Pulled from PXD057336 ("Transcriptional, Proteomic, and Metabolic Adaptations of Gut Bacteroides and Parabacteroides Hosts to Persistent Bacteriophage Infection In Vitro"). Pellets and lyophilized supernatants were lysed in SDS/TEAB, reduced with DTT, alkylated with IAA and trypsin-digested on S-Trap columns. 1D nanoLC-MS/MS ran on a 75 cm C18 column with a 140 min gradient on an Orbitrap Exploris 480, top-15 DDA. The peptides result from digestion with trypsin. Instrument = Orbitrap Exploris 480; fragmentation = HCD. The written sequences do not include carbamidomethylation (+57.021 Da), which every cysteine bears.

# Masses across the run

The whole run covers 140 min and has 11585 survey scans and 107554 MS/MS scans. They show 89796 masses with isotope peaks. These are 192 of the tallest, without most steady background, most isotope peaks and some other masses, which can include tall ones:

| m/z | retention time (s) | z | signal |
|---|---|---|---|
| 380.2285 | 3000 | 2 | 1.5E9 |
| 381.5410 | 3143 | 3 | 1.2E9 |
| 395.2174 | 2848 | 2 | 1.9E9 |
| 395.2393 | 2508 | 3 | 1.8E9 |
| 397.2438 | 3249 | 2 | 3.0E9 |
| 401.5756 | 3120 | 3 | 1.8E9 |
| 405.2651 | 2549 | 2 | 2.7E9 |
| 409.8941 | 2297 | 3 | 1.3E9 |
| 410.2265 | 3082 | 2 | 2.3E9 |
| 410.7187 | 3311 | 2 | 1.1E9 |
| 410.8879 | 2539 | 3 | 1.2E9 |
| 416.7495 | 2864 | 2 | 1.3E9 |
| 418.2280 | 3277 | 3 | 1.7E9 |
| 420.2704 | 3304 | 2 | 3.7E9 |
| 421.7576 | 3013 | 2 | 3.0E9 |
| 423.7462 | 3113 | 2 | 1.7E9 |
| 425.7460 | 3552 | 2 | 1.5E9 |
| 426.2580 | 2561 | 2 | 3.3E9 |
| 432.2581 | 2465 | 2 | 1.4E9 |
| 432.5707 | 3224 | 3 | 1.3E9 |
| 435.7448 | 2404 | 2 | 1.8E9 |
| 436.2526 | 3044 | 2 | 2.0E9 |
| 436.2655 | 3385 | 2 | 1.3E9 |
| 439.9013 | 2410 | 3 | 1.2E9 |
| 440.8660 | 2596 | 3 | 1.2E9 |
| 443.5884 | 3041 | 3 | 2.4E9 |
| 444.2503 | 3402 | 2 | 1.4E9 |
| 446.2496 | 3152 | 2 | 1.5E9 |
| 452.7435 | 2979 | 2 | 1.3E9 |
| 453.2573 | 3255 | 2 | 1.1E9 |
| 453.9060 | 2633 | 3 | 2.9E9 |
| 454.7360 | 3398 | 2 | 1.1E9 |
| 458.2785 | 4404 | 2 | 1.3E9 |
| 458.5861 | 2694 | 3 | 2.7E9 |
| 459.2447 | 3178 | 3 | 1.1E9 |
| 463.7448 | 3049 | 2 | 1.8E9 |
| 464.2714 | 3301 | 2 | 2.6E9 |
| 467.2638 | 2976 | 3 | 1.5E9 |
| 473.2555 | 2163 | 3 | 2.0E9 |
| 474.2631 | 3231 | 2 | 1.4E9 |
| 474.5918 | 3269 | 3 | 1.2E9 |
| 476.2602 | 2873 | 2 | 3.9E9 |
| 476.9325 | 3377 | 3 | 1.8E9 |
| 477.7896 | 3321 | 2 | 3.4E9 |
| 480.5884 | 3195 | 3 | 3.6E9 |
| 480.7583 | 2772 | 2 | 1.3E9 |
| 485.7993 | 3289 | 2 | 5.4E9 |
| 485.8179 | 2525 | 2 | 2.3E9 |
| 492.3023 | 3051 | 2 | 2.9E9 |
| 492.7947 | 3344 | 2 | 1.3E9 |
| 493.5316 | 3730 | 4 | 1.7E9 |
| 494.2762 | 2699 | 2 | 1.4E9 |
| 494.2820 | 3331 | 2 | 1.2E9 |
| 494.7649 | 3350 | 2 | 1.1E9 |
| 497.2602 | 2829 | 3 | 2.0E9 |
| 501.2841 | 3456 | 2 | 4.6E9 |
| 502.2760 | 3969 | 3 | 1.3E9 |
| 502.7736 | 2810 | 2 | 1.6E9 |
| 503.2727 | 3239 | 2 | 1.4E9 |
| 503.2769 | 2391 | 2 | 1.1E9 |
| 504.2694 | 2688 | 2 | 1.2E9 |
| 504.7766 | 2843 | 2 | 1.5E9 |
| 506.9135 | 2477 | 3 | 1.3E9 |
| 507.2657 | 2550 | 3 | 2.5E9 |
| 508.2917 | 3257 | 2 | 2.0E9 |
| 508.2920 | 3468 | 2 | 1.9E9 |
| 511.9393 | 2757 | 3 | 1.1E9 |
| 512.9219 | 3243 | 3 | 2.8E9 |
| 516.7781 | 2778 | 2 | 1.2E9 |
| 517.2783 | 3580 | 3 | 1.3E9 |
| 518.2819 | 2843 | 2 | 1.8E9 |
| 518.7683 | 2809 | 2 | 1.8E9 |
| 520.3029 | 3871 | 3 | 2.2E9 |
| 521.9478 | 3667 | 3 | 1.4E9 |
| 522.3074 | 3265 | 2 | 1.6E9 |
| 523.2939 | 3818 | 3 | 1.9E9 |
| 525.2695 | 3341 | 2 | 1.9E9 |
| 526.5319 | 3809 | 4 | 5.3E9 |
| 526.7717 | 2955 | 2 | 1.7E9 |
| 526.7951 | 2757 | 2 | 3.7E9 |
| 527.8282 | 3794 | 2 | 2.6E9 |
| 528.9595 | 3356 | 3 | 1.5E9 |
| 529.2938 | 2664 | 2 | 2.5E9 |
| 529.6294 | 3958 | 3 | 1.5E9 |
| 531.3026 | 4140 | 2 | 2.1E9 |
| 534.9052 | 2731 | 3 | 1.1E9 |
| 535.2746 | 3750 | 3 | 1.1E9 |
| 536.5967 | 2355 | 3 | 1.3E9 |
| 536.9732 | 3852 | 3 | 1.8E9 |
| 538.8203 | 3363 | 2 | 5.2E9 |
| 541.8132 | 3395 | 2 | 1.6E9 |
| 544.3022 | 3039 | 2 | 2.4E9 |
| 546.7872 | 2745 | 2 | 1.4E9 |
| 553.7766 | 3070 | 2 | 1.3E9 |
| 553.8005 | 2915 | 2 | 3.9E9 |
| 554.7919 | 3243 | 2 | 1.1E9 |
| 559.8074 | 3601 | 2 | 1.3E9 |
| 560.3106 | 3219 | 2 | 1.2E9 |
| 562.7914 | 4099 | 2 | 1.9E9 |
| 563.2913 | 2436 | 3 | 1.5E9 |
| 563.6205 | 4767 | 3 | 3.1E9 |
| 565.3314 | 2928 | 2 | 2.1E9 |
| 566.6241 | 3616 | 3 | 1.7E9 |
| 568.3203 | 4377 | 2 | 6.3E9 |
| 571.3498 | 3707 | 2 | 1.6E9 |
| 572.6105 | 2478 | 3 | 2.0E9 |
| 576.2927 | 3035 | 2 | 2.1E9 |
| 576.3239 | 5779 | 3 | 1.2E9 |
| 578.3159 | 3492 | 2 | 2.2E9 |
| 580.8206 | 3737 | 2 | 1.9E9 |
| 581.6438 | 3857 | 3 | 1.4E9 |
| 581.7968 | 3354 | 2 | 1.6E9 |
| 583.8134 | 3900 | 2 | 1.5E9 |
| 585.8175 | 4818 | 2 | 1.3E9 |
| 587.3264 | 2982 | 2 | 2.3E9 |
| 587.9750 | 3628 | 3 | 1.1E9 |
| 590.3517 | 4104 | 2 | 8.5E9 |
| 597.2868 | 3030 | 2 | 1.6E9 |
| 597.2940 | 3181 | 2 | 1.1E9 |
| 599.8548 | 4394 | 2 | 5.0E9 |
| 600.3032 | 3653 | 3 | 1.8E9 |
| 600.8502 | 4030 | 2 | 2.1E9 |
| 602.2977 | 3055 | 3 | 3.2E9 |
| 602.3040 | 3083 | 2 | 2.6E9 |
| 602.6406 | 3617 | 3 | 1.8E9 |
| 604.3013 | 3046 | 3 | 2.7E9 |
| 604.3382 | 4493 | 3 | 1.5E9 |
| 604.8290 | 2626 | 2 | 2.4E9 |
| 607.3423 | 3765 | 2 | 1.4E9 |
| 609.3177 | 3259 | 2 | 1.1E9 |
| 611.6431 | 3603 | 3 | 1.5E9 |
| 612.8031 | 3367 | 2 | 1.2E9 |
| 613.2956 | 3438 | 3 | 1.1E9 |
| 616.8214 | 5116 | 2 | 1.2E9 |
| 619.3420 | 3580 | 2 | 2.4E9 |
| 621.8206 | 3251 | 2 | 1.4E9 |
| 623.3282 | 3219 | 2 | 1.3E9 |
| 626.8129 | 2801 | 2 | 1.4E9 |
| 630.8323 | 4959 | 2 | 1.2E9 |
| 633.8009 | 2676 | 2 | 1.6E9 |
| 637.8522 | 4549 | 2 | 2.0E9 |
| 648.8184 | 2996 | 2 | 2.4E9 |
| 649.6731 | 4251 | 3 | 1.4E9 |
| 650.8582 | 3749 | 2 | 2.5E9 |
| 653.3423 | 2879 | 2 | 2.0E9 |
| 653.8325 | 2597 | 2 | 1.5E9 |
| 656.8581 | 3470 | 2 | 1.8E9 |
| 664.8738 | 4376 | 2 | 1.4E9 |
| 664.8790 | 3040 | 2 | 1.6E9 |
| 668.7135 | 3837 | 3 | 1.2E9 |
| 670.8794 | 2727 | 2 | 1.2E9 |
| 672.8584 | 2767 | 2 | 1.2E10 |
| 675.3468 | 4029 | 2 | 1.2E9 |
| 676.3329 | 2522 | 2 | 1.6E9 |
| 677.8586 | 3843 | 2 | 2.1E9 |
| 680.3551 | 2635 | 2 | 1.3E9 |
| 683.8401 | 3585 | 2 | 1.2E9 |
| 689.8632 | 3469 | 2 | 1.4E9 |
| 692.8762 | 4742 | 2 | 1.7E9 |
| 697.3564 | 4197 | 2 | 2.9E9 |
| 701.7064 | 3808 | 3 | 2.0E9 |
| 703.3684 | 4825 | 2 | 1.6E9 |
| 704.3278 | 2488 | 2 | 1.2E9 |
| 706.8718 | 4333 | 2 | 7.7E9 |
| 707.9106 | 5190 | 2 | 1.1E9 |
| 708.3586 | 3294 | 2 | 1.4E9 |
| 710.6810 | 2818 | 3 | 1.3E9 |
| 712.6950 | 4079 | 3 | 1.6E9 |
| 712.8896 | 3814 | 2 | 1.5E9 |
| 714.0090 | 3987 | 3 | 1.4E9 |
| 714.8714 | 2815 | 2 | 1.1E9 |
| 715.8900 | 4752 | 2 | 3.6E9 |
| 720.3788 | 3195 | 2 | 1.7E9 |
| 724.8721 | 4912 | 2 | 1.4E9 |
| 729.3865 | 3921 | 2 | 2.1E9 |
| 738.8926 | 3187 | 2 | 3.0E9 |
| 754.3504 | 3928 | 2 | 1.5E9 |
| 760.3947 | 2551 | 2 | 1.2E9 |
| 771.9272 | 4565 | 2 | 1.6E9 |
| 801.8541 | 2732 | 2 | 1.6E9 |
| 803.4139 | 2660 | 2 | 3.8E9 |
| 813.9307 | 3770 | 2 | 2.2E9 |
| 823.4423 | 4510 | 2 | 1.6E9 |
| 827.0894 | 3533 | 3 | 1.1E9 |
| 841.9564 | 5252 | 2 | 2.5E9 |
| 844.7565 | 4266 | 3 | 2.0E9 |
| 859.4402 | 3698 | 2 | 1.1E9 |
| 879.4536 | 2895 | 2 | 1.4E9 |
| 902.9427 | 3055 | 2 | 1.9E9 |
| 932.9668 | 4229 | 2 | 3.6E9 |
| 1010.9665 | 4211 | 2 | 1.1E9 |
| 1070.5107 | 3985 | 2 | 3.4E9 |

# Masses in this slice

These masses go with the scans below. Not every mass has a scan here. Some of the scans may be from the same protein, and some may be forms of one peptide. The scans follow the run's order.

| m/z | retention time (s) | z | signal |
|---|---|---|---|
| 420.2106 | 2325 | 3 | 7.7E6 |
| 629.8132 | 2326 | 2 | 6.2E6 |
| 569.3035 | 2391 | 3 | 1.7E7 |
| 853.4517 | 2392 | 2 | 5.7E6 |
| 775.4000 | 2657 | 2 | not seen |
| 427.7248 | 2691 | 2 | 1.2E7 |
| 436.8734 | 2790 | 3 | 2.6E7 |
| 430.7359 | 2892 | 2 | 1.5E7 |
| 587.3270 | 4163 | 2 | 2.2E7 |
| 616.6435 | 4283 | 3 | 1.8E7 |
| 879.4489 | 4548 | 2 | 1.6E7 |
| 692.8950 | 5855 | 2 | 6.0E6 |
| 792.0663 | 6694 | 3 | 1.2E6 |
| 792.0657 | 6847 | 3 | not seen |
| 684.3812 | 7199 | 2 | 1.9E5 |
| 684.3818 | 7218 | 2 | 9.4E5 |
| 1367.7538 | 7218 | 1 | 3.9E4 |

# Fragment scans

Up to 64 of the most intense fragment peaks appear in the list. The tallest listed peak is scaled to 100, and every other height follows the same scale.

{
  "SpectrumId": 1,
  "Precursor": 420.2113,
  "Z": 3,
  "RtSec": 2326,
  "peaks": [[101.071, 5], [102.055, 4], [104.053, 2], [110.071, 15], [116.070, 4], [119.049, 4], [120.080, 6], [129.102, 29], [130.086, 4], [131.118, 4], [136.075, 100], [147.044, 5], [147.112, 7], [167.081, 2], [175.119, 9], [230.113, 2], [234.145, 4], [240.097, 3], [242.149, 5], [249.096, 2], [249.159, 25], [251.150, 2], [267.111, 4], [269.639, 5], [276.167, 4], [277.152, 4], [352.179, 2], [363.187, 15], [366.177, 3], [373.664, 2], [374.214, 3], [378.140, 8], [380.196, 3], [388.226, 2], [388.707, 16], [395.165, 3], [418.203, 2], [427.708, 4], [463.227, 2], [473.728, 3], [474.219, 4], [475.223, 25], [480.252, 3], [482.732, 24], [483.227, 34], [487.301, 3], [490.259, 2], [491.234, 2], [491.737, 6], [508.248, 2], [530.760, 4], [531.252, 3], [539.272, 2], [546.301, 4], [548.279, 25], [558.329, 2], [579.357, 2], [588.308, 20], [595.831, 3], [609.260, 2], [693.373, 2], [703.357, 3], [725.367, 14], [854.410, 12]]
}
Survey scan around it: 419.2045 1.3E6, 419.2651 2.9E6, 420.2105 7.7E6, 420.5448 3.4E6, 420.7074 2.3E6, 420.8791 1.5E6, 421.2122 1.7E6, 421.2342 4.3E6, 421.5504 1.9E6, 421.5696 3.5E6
Rank 1: YLQEHLGNER, 0.99
Identified fragments: 101.071 (Imm-Q), 102.055 (Imm-E), 110.071 (Imm-H), 136.075 (Imm-Y), 175.119 (y1), 242.149 (LQ internal), 249.159 (a2), 251.150 (HL internal), 277.152 (b2), 363.187 (y6^2), 395.165 (QEH internal), 418.203 (y3), 427.708 (y7^2), 475.223 (y4), 482.732 (y8-H2O^2), 483.227 (y8-NH3^2), 491.737 (y8^2), 508.248 (LQEH internal), 539.272 (y9-H2O^2), 548.279 (y9^2), 588.308 (y5), 725.367 (y6), 854.410 (y7)

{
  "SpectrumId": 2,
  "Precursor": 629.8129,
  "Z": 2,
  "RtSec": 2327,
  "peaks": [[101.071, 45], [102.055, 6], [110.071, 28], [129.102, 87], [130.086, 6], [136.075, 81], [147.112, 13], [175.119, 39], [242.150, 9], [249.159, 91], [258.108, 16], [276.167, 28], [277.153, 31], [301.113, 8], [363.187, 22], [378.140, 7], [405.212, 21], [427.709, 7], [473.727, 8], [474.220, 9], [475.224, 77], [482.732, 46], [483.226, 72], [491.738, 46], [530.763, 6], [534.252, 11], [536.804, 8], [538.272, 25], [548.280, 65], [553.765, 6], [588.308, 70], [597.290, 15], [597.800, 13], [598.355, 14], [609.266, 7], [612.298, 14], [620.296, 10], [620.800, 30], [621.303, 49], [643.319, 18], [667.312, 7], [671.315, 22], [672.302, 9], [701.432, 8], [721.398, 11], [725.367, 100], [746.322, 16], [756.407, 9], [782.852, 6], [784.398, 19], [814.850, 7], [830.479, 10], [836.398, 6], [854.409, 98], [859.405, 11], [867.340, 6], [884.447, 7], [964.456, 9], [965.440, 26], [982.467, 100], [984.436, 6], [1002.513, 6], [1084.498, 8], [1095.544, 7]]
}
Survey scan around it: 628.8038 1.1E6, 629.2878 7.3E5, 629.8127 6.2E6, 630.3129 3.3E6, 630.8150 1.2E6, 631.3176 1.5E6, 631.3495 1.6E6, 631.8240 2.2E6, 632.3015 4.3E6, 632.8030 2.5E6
Same neutral mass as scan 1, at another charge and at about the same time. Recurring here: scan 1's y4, y5, y6, y6^2, y7, y7^2, y8^2 and y9^2.
Rank 1: YLQEHLGNER, 0.99
Identified fragments: 101.071 (Imm-Q), 102.055 (Imm-E), 110.071 (Imm-H), 136.075 (Imm-Y), 175.119 (y1), 242.150 (LQ internal), 249.159 (a2), 258.108 (QE internal), 277.153 (b2), 301.113 (GNE internal), 363.187 (y6^2), 405.212 (b3), 427.709 (y7^2), 475.224 (y4), 482.732 (y8-H2O^2), 483.226 (y8-NH3^2), 491.738 (y8^2), 534.252 (b4), 548.280 (y9^2), 588.308 (y5), 620.800 (parent-H2O^2), 621.303 (parent-NH3^2), 643.319 (a5), 671.315 (b5), 725.367 (y6), 784.398 (b6), 836.398 (y7-H2O), 854.409 (y7), 964.456 (y8-H2O), 965.440 (y8-NH3), 982.467 (y8), 1084.498 (b9), 1095.544 (y9)

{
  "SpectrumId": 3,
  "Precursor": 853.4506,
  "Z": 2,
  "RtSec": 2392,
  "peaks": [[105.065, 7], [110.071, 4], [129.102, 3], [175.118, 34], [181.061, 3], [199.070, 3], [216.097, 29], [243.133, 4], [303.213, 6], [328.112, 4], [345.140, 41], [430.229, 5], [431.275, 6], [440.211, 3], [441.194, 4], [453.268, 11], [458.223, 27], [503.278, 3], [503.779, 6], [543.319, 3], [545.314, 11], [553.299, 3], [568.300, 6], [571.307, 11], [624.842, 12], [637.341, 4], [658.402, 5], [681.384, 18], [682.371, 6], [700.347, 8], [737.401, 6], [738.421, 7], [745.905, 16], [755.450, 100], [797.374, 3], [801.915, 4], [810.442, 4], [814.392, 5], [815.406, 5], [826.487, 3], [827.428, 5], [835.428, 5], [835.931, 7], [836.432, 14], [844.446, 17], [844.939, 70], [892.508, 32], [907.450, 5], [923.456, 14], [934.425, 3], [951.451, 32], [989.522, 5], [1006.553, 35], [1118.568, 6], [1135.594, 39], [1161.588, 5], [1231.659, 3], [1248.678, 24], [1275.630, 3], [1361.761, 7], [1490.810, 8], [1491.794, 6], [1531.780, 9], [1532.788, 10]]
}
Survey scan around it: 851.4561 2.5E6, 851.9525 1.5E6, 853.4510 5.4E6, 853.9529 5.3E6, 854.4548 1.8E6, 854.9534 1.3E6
Rank 1: SQELLENHPLNQKR, 0.99
Identified fragments: 110.071 (Imm-H), 175.118 (y1), 199.070 (b2-NH3), 216.097 (b2), 243.133 (EL internal), 303.213 (y2), 328.112 (b3-NH3), 345.140 (b3), 430.229 (a4), 431.275 (y3), 440.211 (b4-H2O), 441.194 (b4-NH3), 458.223 (b4), 503.779 (y8^2), 545.314 (y4), 553.299 (b5-H2O), 568.300 (y9^2), 571.307 (b5), 624.842 (y10^2), 658.402 (y5), 681.384 (y11^2), 700.347 (b6), 738.421 (y6-NH3), 745.905 (y12^2), 755.450 (y6), 814.392 (b7), 844.446 (parent-H2O^2), 844.939 (parent-NH3^2), 892.508 (y7), 923.456 (a8), 934.425 (b8-NH3), 951.451 (b8), 989.522 (y8-NH3), 1006.553 (y8), 1118.568 (y9-NH3), 1135.594 (y9), 1161.588 (b10), 1231.659 (y10-NH3), 1248.678 (y10), 1275.630 (b11), 1361.761 (y11), 1490.810 (y12), 1531.780 (b13), 1532.788 (b13 isotope)

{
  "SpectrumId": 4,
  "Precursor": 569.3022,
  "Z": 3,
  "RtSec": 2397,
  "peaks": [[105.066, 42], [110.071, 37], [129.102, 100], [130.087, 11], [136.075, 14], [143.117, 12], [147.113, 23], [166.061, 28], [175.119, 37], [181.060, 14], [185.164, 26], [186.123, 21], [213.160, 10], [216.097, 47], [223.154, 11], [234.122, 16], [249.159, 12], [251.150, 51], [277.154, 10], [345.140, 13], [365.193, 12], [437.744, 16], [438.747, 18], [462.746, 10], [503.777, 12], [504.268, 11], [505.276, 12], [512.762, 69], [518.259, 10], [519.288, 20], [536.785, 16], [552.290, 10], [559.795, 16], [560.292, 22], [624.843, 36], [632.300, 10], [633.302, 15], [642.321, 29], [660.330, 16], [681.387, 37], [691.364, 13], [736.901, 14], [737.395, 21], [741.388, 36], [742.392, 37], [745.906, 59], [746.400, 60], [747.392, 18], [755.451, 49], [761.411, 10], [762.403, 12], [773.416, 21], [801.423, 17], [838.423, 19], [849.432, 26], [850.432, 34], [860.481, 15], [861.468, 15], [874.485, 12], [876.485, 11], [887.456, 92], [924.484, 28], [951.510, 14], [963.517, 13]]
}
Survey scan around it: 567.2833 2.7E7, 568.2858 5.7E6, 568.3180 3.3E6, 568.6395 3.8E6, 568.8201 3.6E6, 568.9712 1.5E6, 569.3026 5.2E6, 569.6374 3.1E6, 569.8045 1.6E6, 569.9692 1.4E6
Same neutral mass as scan 3, in a different charge state and at about the same time. The peaks in common include that scan's b2, b3, y1, y6, y8^2, y10^2, y11^2 and y12^2.
Rank 1: SQELLENHPLNQKR, 0.90
Identified fragments: 110.071 (Imm-H), 175.119 (y1), 216.097 (b2), 345.140 (b3), 503.777 (y8^2), 624.843 (y10^2), 681.387 (y11^2), 736.901 (y12-H2O^2), 737.395 (y12-NH3^2), 745.906 (y12^2), 755.451 (y6), 801.423 (y13-NH3^2)
Probable second peptide in the scan: VRGEEAVISADDSKVK (3+), giving 147.113 (y1), 642.321 (b6), 691.364 (y6), 741.388 (b7), 762.403 (y7), 849.432 (y8)

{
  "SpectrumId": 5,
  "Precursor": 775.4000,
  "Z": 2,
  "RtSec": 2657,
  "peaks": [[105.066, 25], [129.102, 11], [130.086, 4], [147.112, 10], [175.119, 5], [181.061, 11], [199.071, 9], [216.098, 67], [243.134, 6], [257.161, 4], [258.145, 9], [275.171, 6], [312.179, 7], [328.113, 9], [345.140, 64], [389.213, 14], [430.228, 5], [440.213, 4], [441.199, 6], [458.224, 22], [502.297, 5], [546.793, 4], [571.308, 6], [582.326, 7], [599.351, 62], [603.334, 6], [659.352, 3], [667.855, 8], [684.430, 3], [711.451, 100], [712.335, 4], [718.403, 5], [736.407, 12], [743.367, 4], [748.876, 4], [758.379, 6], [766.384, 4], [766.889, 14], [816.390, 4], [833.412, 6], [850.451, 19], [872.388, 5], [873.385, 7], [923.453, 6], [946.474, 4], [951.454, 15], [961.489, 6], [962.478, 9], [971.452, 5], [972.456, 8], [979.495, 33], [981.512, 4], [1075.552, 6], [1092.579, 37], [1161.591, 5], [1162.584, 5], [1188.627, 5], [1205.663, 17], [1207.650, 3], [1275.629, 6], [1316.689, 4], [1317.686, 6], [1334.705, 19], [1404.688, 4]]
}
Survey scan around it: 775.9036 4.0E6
Compared with scan 4, the neutral mass is about 156.10 Da lighter. Shared peaks include scan 4's b2 and b3. Shifted by that mass, divided by the ion's charge: scan 4's y6 to 599.351 (y5 here), y10^2 to 546.793 (y9^2 here), y11^2 to 603.334 (y10^2 here), y12^2 to 667.855 (y11^2 here).
Rank 1: SQELLENHPLNQK, 0.99
Identified fragments: 129.102 (y1-H2O), 130.086 (y1-NH3), 147.112 (y1), 199.071 (b2-NH3), 216.098 (b2), 243.134 (EL internal), 257.161 (y2-H2O), 258.145 (y2-NH3), 275.171 (y2), 328.113 (b3-NH3), 345.140 (b3), 389.213 (y3), 430.228 (a4), 440.213 (b4-H2O), 441.199 (b4-NH3), 458.224 (b4), 502.297 (y4), 546.793 (y9^2), 571.308 (b5), 582.326 (y5-NH3), 599.351 (y5), 603.334 (y10^2), 667.855 (y11^2), 736.407 (y6), 766.889 (parent-NH3^2), 850.451 (y7), 923.453 (a8), 951.454 (b8), 961.489 (y8-H2O), 979.495 (y8), 1075.552 (y9-NH3), 1092.579 (y9), 1161.591 (b10), 1162.584 (b10 isotope), 1188.627 (y10-NH3), 1205.663 (y10), 1275.629 (b11), 1316.689 (y11-H2O), 1317.686 (y11-NH3), 1334.705 (y11)

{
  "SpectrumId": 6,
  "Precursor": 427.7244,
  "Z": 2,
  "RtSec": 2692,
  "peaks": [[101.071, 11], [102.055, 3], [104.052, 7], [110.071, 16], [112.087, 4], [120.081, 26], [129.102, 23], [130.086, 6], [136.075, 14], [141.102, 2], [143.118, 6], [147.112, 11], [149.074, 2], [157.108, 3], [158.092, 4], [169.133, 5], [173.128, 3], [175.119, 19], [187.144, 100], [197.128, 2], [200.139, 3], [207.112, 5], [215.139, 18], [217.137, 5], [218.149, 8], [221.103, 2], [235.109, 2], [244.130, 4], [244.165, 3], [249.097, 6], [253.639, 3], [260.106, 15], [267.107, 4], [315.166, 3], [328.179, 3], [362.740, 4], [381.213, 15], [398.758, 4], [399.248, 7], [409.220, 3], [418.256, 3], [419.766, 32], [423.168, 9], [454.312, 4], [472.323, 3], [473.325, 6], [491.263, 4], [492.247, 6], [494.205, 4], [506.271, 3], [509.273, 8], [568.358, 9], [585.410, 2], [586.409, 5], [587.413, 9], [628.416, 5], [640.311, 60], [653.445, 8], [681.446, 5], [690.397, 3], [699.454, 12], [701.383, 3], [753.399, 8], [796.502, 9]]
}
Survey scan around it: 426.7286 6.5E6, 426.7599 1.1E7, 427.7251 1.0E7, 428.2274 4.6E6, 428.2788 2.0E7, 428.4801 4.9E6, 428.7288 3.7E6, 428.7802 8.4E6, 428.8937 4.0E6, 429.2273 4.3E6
Rank 1: TLMQYAK, 0.99
Identified fragments: 101.071 (Imm-Q), 104.052 (Imm-M), 129.102 (y1-H2O), 130.086 (y1-NH3), 136.075 (Imm-Y), 147.112 (y1), 187.144 (a2), 197.128 (b2-H2O), 200.139 (y2-H2O), 207.112 (YA-CO internal), 215.139 (b2), 218.149 (y2), 235.109 (YA internal), 260.106 (MQ internal), 381.213 (y3), 423.168 (MQY internal), 491.263 (y4-H2O), 492.247 (y4-NH3), 494.205 (MQYA internal), 509.273 (y4), 640.311 (y5), 753.399 (y6)
Probable second peptide in the scan: RAILNLR (2+), giving 175.119 (y1), 454.312 (b4), 568.358 (b5), 628.416 (y5), 699.454 (y6)

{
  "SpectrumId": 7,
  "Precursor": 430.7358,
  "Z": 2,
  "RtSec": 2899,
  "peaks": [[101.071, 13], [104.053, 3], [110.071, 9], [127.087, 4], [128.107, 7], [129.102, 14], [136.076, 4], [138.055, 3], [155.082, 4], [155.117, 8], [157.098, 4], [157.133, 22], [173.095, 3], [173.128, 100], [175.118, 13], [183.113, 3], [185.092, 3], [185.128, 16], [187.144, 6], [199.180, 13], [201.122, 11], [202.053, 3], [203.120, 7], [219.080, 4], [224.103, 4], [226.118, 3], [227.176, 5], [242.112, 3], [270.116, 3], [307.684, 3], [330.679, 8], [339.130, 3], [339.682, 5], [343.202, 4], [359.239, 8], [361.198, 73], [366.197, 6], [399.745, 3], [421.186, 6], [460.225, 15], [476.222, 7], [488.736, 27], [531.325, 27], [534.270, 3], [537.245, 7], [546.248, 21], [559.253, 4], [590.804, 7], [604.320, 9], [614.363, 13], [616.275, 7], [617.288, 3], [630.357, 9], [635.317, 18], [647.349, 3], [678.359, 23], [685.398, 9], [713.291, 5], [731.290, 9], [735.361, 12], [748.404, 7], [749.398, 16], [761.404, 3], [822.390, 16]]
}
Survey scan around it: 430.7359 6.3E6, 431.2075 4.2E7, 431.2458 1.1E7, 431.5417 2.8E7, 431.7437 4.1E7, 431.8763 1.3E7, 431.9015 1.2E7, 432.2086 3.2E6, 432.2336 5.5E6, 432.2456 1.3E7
Rank 1: VNLMLDR, 0.30; else none of these, 0.70
Identified fragments: 104.053 (Imm-M), 175.118 (y1), 534.270 (y4), 647.349 (y5), 761.404 (y6)

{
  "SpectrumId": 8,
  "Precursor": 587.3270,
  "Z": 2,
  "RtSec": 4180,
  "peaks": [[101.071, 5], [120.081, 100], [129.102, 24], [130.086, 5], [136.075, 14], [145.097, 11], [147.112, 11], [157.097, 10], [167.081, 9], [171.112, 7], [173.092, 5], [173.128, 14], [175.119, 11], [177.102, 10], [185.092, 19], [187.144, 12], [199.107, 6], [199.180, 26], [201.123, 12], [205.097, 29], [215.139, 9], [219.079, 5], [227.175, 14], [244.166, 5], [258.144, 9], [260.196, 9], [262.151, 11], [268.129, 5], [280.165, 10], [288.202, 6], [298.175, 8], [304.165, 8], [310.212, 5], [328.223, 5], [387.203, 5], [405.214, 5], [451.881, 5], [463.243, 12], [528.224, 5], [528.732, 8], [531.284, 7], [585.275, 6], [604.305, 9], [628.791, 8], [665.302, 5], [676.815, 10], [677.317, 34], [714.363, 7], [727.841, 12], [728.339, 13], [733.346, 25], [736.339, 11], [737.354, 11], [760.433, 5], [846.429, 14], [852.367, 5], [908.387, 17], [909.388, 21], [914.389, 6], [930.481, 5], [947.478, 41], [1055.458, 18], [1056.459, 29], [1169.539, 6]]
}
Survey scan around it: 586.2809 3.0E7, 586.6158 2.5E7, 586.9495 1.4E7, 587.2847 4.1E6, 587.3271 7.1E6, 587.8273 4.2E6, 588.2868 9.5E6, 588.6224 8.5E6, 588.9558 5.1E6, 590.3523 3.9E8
Rank 1: LLTIENLDSR, 0.99
Identified fragments: 175.119 (y1), 199.180 (a2), 227.175 (b2), 262.151 (y2), 310.212 (b3-H2O), 328.223 (b3), 604.305 (y5), 733.346 (y6), 846.429 (y7), 947.478 (y8)
Probable second peptide in the scan: FGVTPSIFGDASDCRK (3+), giving 147.112 (y1), 205.097 (b2), 304.165 (b3), 405.214 (b4), 463.243 (y3), 665.302 (y5), 736.339 (y6), 908.387 (y8), 1055.458 (y9)

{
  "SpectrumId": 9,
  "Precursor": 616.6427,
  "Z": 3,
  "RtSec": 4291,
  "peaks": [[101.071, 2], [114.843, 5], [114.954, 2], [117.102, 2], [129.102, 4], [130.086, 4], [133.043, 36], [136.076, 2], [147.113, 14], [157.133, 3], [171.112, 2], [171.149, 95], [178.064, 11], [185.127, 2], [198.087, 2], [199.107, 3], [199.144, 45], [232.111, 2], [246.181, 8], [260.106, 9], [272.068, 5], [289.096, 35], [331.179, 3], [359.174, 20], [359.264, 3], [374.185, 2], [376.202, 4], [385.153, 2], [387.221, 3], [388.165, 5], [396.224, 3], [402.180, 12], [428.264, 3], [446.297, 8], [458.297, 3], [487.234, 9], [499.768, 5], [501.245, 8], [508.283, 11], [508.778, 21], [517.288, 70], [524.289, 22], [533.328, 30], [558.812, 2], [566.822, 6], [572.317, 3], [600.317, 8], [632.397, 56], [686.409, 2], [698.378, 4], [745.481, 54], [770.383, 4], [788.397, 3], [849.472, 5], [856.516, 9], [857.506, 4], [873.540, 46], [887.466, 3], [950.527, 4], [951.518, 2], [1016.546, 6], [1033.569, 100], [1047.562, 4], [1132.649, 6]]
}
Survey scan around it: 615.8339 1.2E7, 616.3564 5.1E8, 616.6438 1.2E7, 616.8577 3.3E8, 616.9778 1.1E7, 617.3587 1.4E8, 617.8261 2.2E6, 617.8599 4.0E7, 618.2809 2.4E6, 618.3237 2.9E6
Rank 1: none found
Some peaks fit a peptide that may have been co-isolated: VVCQIVSSLVK (2+), giving 147.113 (y1), 199.144 (b2), 246.181 (y2), 359.174 (b3), 359.264 (y3), 446.297 (y4), 487.234 (b4), 533.328 (y5), 600.317 (b5), 632.397 (y6), 745.481 (y7), 873.540 (y8), 1033.569 (y9)

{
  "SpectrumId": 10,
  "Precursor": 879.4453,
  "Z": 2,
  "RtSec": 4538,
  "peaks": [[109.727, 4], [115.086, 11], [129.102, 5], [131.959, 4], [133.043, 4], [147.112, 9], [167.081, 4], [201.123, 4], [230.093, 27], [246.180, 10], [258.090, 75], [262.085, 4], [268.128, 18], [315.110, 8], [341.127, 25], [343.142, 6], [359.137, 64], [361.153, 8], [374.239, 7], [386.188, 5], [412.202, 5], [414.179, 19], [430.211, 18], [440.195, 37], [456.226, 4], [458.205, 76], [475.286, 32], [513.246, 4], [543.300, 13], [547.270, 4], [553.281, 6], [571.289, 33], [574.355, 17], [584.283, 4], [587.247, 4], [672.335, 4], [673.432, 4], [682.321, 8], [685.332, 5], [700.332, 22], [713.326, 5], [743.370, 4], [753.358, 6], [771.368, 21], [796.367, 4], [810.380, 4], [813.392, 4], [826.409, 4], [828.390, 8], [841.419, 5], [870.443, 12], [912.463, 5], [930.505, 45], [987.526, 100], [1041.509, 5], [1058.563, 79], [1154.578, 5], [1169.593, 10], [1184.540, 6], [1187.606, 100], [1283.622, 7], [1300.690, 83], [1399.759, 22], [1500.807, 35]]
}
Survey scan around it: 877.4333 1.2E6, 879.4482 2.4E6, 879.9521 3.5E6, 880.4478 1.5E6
Rank 1: none found

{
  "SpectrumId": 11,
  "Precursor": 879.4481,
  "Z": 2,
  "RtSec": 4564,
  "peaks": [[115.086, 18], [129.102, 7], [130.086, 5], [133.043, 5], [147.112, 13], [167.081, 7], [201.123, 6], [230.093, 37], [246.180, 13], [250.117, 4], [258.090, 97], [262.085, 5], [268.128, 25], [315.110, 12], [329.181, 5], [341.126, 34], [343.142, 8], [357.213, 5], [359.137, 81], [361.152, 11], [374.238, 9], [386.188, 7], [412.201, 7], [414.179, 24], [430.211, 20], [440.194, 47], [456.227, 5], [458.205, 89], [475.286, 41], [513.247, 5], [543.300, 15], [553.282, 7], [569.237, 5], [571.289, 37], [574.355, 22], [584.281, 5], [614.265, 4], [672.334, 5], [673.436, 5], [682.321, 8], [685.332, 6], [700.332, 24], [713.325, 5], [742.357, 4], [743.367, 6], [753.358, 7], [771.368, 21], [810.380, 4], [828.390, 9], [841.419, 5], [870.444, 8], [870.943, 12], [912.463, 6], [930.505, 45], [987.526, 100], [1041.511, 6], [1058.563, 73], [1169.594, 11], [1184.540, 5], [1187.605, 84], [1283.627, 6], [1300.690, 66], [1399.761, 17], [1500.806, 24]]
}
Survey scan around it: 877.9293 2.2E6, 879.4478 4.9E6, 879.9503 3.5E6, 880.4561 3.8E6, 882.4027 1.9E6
Rank 1: not identified

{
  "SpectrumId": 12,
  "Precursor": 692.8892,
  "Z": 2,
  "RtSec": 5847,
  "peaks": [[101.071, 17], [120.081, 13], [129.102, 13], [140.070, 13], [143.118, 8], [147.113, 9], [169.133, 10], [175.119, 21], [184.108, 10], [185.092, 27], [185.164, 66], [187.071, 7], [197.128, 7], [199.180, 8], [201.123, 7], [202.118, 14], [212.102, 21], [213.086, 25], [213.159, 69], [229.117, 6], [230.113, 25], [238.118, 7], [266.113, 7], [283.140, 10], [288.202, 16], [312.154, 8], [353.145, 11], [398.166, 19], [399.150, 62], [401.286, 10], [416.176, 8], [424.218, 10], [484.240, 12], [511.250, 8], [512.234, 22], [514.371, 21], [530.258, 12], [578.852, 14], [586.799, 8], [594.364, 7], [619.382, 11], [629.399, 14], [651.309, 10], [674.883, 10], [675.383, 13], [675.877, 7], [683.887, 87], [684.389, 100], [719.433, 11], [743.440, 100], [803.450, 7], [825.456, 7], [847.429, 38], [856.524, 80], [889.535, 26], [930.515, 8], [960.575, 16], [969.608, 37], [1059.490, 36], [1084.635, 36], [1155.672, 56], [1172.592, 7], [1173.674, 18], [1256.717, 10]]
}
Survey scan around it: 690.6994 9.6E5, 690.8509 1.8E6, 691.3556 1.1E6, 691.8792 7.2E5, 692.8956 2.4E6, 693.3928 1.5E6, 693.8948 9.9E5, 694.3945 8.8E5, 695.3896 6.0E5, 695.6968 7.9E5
Rank 1: QTADLINDLILR, 0.99
Identified fragments: 101.071 (a1), 175.119 (y1), 187.071 (AD internal), 201.123 (DL-CO internal), 202.118 (a2), 212.102 (b2-H2O), 213.086 (b2-NH3), 229.117 (DL internal), 230.113 (b2), 283.140 (b3-H2O), 288.202 (y2), 398.166 (b4-H2O), 399.150 (b4-NH3), 401.286 (y3), 416.176 (b4), 511.250 (b5-H2O), 512.234 (b5-NH3), 514.371 (y4), 629.399 (y5), 683.887 (parent-H2O^2), 684.389 (parent-H2O^2 isotope), 743.440 (y6), 856.524 (y7), 969.608 (y8), 1084.635 (y9), 1155.672 (y10), 1256.717 (y11)

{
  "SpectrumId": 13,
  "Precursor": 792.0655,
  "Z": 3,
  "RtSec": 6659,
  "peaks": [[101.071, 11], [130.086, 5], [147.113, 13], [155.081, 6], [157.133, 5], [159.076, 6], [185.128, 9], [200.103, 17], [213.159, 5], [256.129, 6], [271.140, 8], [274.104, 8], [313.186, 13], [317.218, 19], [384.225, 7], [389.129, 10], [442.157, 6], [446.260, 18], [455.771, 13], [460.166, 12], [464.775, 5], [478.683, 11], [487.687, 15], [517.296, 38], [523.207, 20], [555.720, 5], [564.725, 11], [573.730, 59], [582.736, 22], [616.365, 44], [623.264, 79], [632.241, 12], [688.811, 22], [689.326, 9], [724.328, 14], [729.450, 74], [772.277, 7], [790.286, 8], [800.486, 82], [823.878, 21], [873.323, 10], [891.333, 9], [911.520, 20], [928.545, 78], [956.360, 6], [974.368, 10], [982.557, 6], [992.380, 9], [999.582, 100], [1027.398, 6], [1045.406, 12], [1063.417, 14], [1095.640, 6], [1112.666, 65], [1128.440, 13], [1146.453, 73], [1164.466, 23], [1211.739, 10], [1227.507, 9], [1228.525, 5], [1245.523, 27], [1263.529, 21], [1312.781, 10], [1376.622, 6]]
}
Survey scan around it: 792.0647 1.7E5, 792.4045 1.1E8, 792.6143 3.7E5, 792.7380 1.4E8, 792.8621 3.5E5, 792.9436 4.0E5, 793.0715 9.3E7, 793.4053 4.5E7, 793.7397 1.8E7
Rank 1: no reliable match

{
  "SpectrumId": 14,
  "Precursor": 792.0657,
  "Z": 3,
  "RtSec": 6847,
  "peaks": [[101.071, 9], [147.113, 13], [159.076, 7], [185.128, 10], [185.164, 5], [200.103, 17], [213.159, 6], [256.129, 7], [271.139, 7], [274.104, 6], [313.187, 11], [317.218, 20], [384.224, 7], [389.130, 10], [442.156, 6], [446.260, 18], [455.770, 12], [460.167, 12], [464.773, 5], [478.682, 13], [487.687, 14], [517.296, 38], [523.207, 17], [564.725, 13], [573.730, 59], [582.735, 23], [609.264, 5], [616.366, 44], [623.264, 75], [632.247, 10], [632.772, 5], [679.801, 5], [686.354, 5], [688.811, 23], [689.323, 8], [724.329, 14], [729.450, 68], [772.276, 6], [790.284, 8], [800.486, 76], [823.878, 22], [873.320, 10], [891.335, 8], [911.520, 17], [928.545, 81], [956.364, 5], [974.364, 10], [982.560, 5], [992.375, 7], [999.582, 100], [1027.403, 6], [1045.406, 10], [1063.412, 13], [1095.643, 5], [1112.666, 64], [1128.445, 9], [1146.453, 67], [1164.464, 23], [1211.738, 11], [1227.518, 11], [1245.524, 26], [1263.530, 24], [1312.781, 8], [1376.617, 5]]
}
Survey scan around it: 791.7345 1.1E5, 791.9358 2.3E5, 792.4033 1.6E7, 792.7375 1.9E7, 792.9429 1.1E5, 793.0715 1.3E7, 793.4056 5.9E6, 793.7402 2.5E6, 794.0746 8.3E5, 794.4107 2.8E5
Rank 1: VTYSAM(ox)VSCMDRGIGAIVDALK as its M+1 isotope, 0.25; else VTYSAMVSCM(ox)DRGIGAIVDALK as its M+1 isotope, 0.10; else none of these, 0.65
The site of the modification is ambiguous.
Identified fragments under the best match: 147.113 (y1), 446.260 (y4), 729.450 (y7), 1095.643 (y11-NH3), 1128.445 (b10-H2O), 1146.453 (b10)

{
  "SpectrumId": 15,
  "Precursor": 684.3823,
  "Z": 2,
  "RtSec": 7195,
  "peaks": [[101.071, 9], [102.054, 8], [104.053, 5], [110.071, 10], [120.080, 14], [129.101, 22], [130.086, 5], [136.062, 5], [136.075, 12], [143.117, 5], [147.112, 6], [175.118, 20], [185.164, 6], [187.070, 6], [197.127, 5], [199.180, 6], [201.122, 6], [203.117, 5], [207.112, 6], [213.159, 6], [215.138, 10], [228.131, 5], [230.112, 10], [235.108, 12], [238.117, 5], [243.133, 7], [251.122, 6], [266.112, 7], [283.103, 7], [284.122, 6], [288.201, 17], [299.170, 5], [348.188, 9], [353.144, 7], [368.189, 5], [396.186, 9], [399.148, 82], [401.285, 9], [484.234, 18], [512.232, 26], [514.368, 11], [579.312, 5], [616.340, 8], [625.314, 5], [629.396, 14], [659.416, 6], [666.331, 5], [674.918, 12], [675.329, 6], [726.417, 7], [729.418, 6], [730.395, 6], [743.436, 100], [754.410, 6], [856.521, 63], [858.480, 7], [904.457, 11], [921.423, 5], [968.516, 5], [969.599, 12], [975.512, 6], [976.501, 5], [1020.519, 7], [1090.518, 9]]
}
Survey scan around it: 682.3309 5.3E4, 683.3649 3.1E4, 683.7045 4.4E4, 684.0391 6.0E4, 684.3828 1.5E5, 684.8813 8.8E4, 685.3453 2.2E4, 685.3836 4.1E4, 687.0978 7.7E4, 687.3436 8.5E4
Compared with scan 12, this peptide measures about 17.01 Da lighter. The peaks in common include scan 12's y1, y2, y3, y4, y5, y6, y7 and y8.
Rank 1: (pyro)-QTADLINDLILR, 0.99
Identified fragments: 101.071 (Imm-Q), 175.118 (y1), 187.070 (AD internal), 228.131 (IN internal), 266.112 (b3-H2O), 284.122 (b3), 288.201 (y2), 399.148 (b4), 401.285 (y3), 484.234 (a5), 512.232 (b5), 514.368 (y4), 625.314 (b6), 629.396 (y5), 743.436 (y6), 856.521 (y7), 969.599 (y8)

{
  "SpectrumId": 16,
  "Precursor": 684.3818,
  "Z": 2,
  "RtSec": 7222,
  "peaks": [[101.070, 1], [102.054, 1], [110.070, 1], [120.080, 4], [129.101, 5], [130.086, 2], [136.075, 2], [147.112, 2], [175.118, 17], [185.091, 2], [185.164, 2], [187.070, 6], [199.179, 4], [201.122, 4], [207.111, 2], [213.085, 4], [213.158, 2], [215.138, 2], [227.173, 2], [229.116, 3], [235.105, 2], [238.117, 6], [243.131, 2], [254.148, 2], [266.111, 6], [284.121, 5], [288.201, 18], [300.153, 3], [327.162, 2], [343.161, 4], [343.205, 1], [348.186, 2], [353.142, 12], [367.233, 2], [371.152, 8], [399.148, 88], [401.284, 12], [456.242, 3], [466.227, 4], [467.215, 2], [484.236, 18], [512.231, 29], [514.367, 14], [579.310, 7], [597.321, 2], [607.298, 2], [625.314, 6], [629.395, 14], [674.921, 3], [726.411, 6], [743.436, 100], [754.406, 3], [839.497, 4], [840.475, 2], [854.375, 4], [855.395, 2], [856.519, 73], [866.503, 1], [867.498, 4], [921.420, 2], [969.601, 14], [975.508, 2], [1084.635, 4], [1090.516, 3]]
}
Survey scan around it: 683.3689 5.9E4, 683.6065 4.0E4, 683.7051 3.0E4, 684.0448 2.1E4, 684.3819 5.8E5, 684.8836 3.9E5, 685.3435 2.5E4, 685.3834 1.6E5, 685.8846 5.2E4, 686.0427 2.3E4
The same precursor as scan 15 and at about the same time. Shared peaks include scan 15's y1, y2, y3, y4, y5, y6, y7 and y8.
Rank 1: (pyro)-QTADLINDLILR, 0.99
Identified fragments: 101.070 (Imm-Q), 175.118 (y1), 185.091 (a2), 187.070 (AD internal), 199.179 (LI-CO internal), 201.122 (DL-CO internal), 213.085 (b2), 227.173 (LI internal), 229.116 (DL internal), 266.111 (b3-H2O), 284.121 (b3), 288.201 (y2), 300.153 (ADL internal), 343.161 (IND internal), 371.152 (a4), 399.148 (b4), 401.284 (y3), 456.242 (DLIN internal), 484.236 (a5), 512.231 (b5), 514.367 (y4), 597.321 (a6), 607.298 (b6-H2O), 625.314 (b6), 629.395 (y5), 726.411 (y6-NH3), 743.436 (y6), 839.497 (y7-NH3), 854.375 (b8), 856.519 (y7), 969.601 (y8), 1084.635 (y9)

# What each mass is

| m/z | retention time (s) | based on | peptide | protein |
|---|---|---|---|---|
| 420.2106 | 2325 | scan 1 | YLQEHLGNER | Putative homoserine kinase (A0A139KVI1) |
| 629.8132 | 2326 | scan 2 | YLQEHLGNER | Putative homoserine kinase (A0A139KVI1) |
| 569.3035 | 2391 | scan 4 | SQELLENHPLNQKR | Putative homoserine kinase (A0A139KVI1) |
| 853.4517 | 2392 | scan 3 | SQELLENHPLNQKR | Putative homoserine kinase (A0A139KVI1) |
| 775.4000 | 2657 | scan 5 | SQELLENHPLNQK | Putative homoserine kinase (A0A139KVI1) |
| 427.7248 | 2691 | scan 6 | TLMQYAK | Putative homoserine kinase (A0A139KVI1) |
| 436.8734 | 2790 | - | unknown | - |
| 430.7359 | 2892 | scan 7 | VNLMLDR (only a guess) | - |
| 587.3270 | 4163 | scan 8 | LLTIENLDSR | Putative homoserine kinase (A0A139KVI1) |
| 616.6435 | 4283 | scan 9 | unknown | - |
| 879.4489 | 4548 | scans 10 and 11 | unknown | - |
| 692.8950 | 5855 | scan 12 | QTADLINDLILR | Putative homoserine kinase (A0A139KVI1) |
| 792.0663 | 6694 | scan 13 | unknown | - |
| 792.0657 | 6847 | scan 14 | VTYSAM(ox)VSCMDRGIGAIVDALK as its M+1 isotope (only a guess) | Arylsulfatase (A0A1Y4VB73), if the peptide is right |
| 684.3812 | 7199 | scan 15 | (pyro)-QTADLINDLILR | Putative homoserine kinase (A0A139KVI1) |
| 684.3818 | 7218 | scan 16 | (pyro)-QTADLINDLILR | Putative homoserine kinase (A0A139KVI1) |
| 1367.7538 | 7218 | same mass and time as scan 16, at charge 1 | (pyro)-QTADLINDLILR | Putative homoserine kinase (A0A139KVI1) |

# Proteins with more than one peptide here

- Scans 1, 2, 3, 4, 5, 6, 8, 12, 15 and 16: 6 peptides of Putative homoserine kinase (HMPREF2531_04368, A0A139KVI1, Bacteroides intestinalis). These scans cover residues 27-33, 129-138, 215-240 and 346-355 of its 435 residues.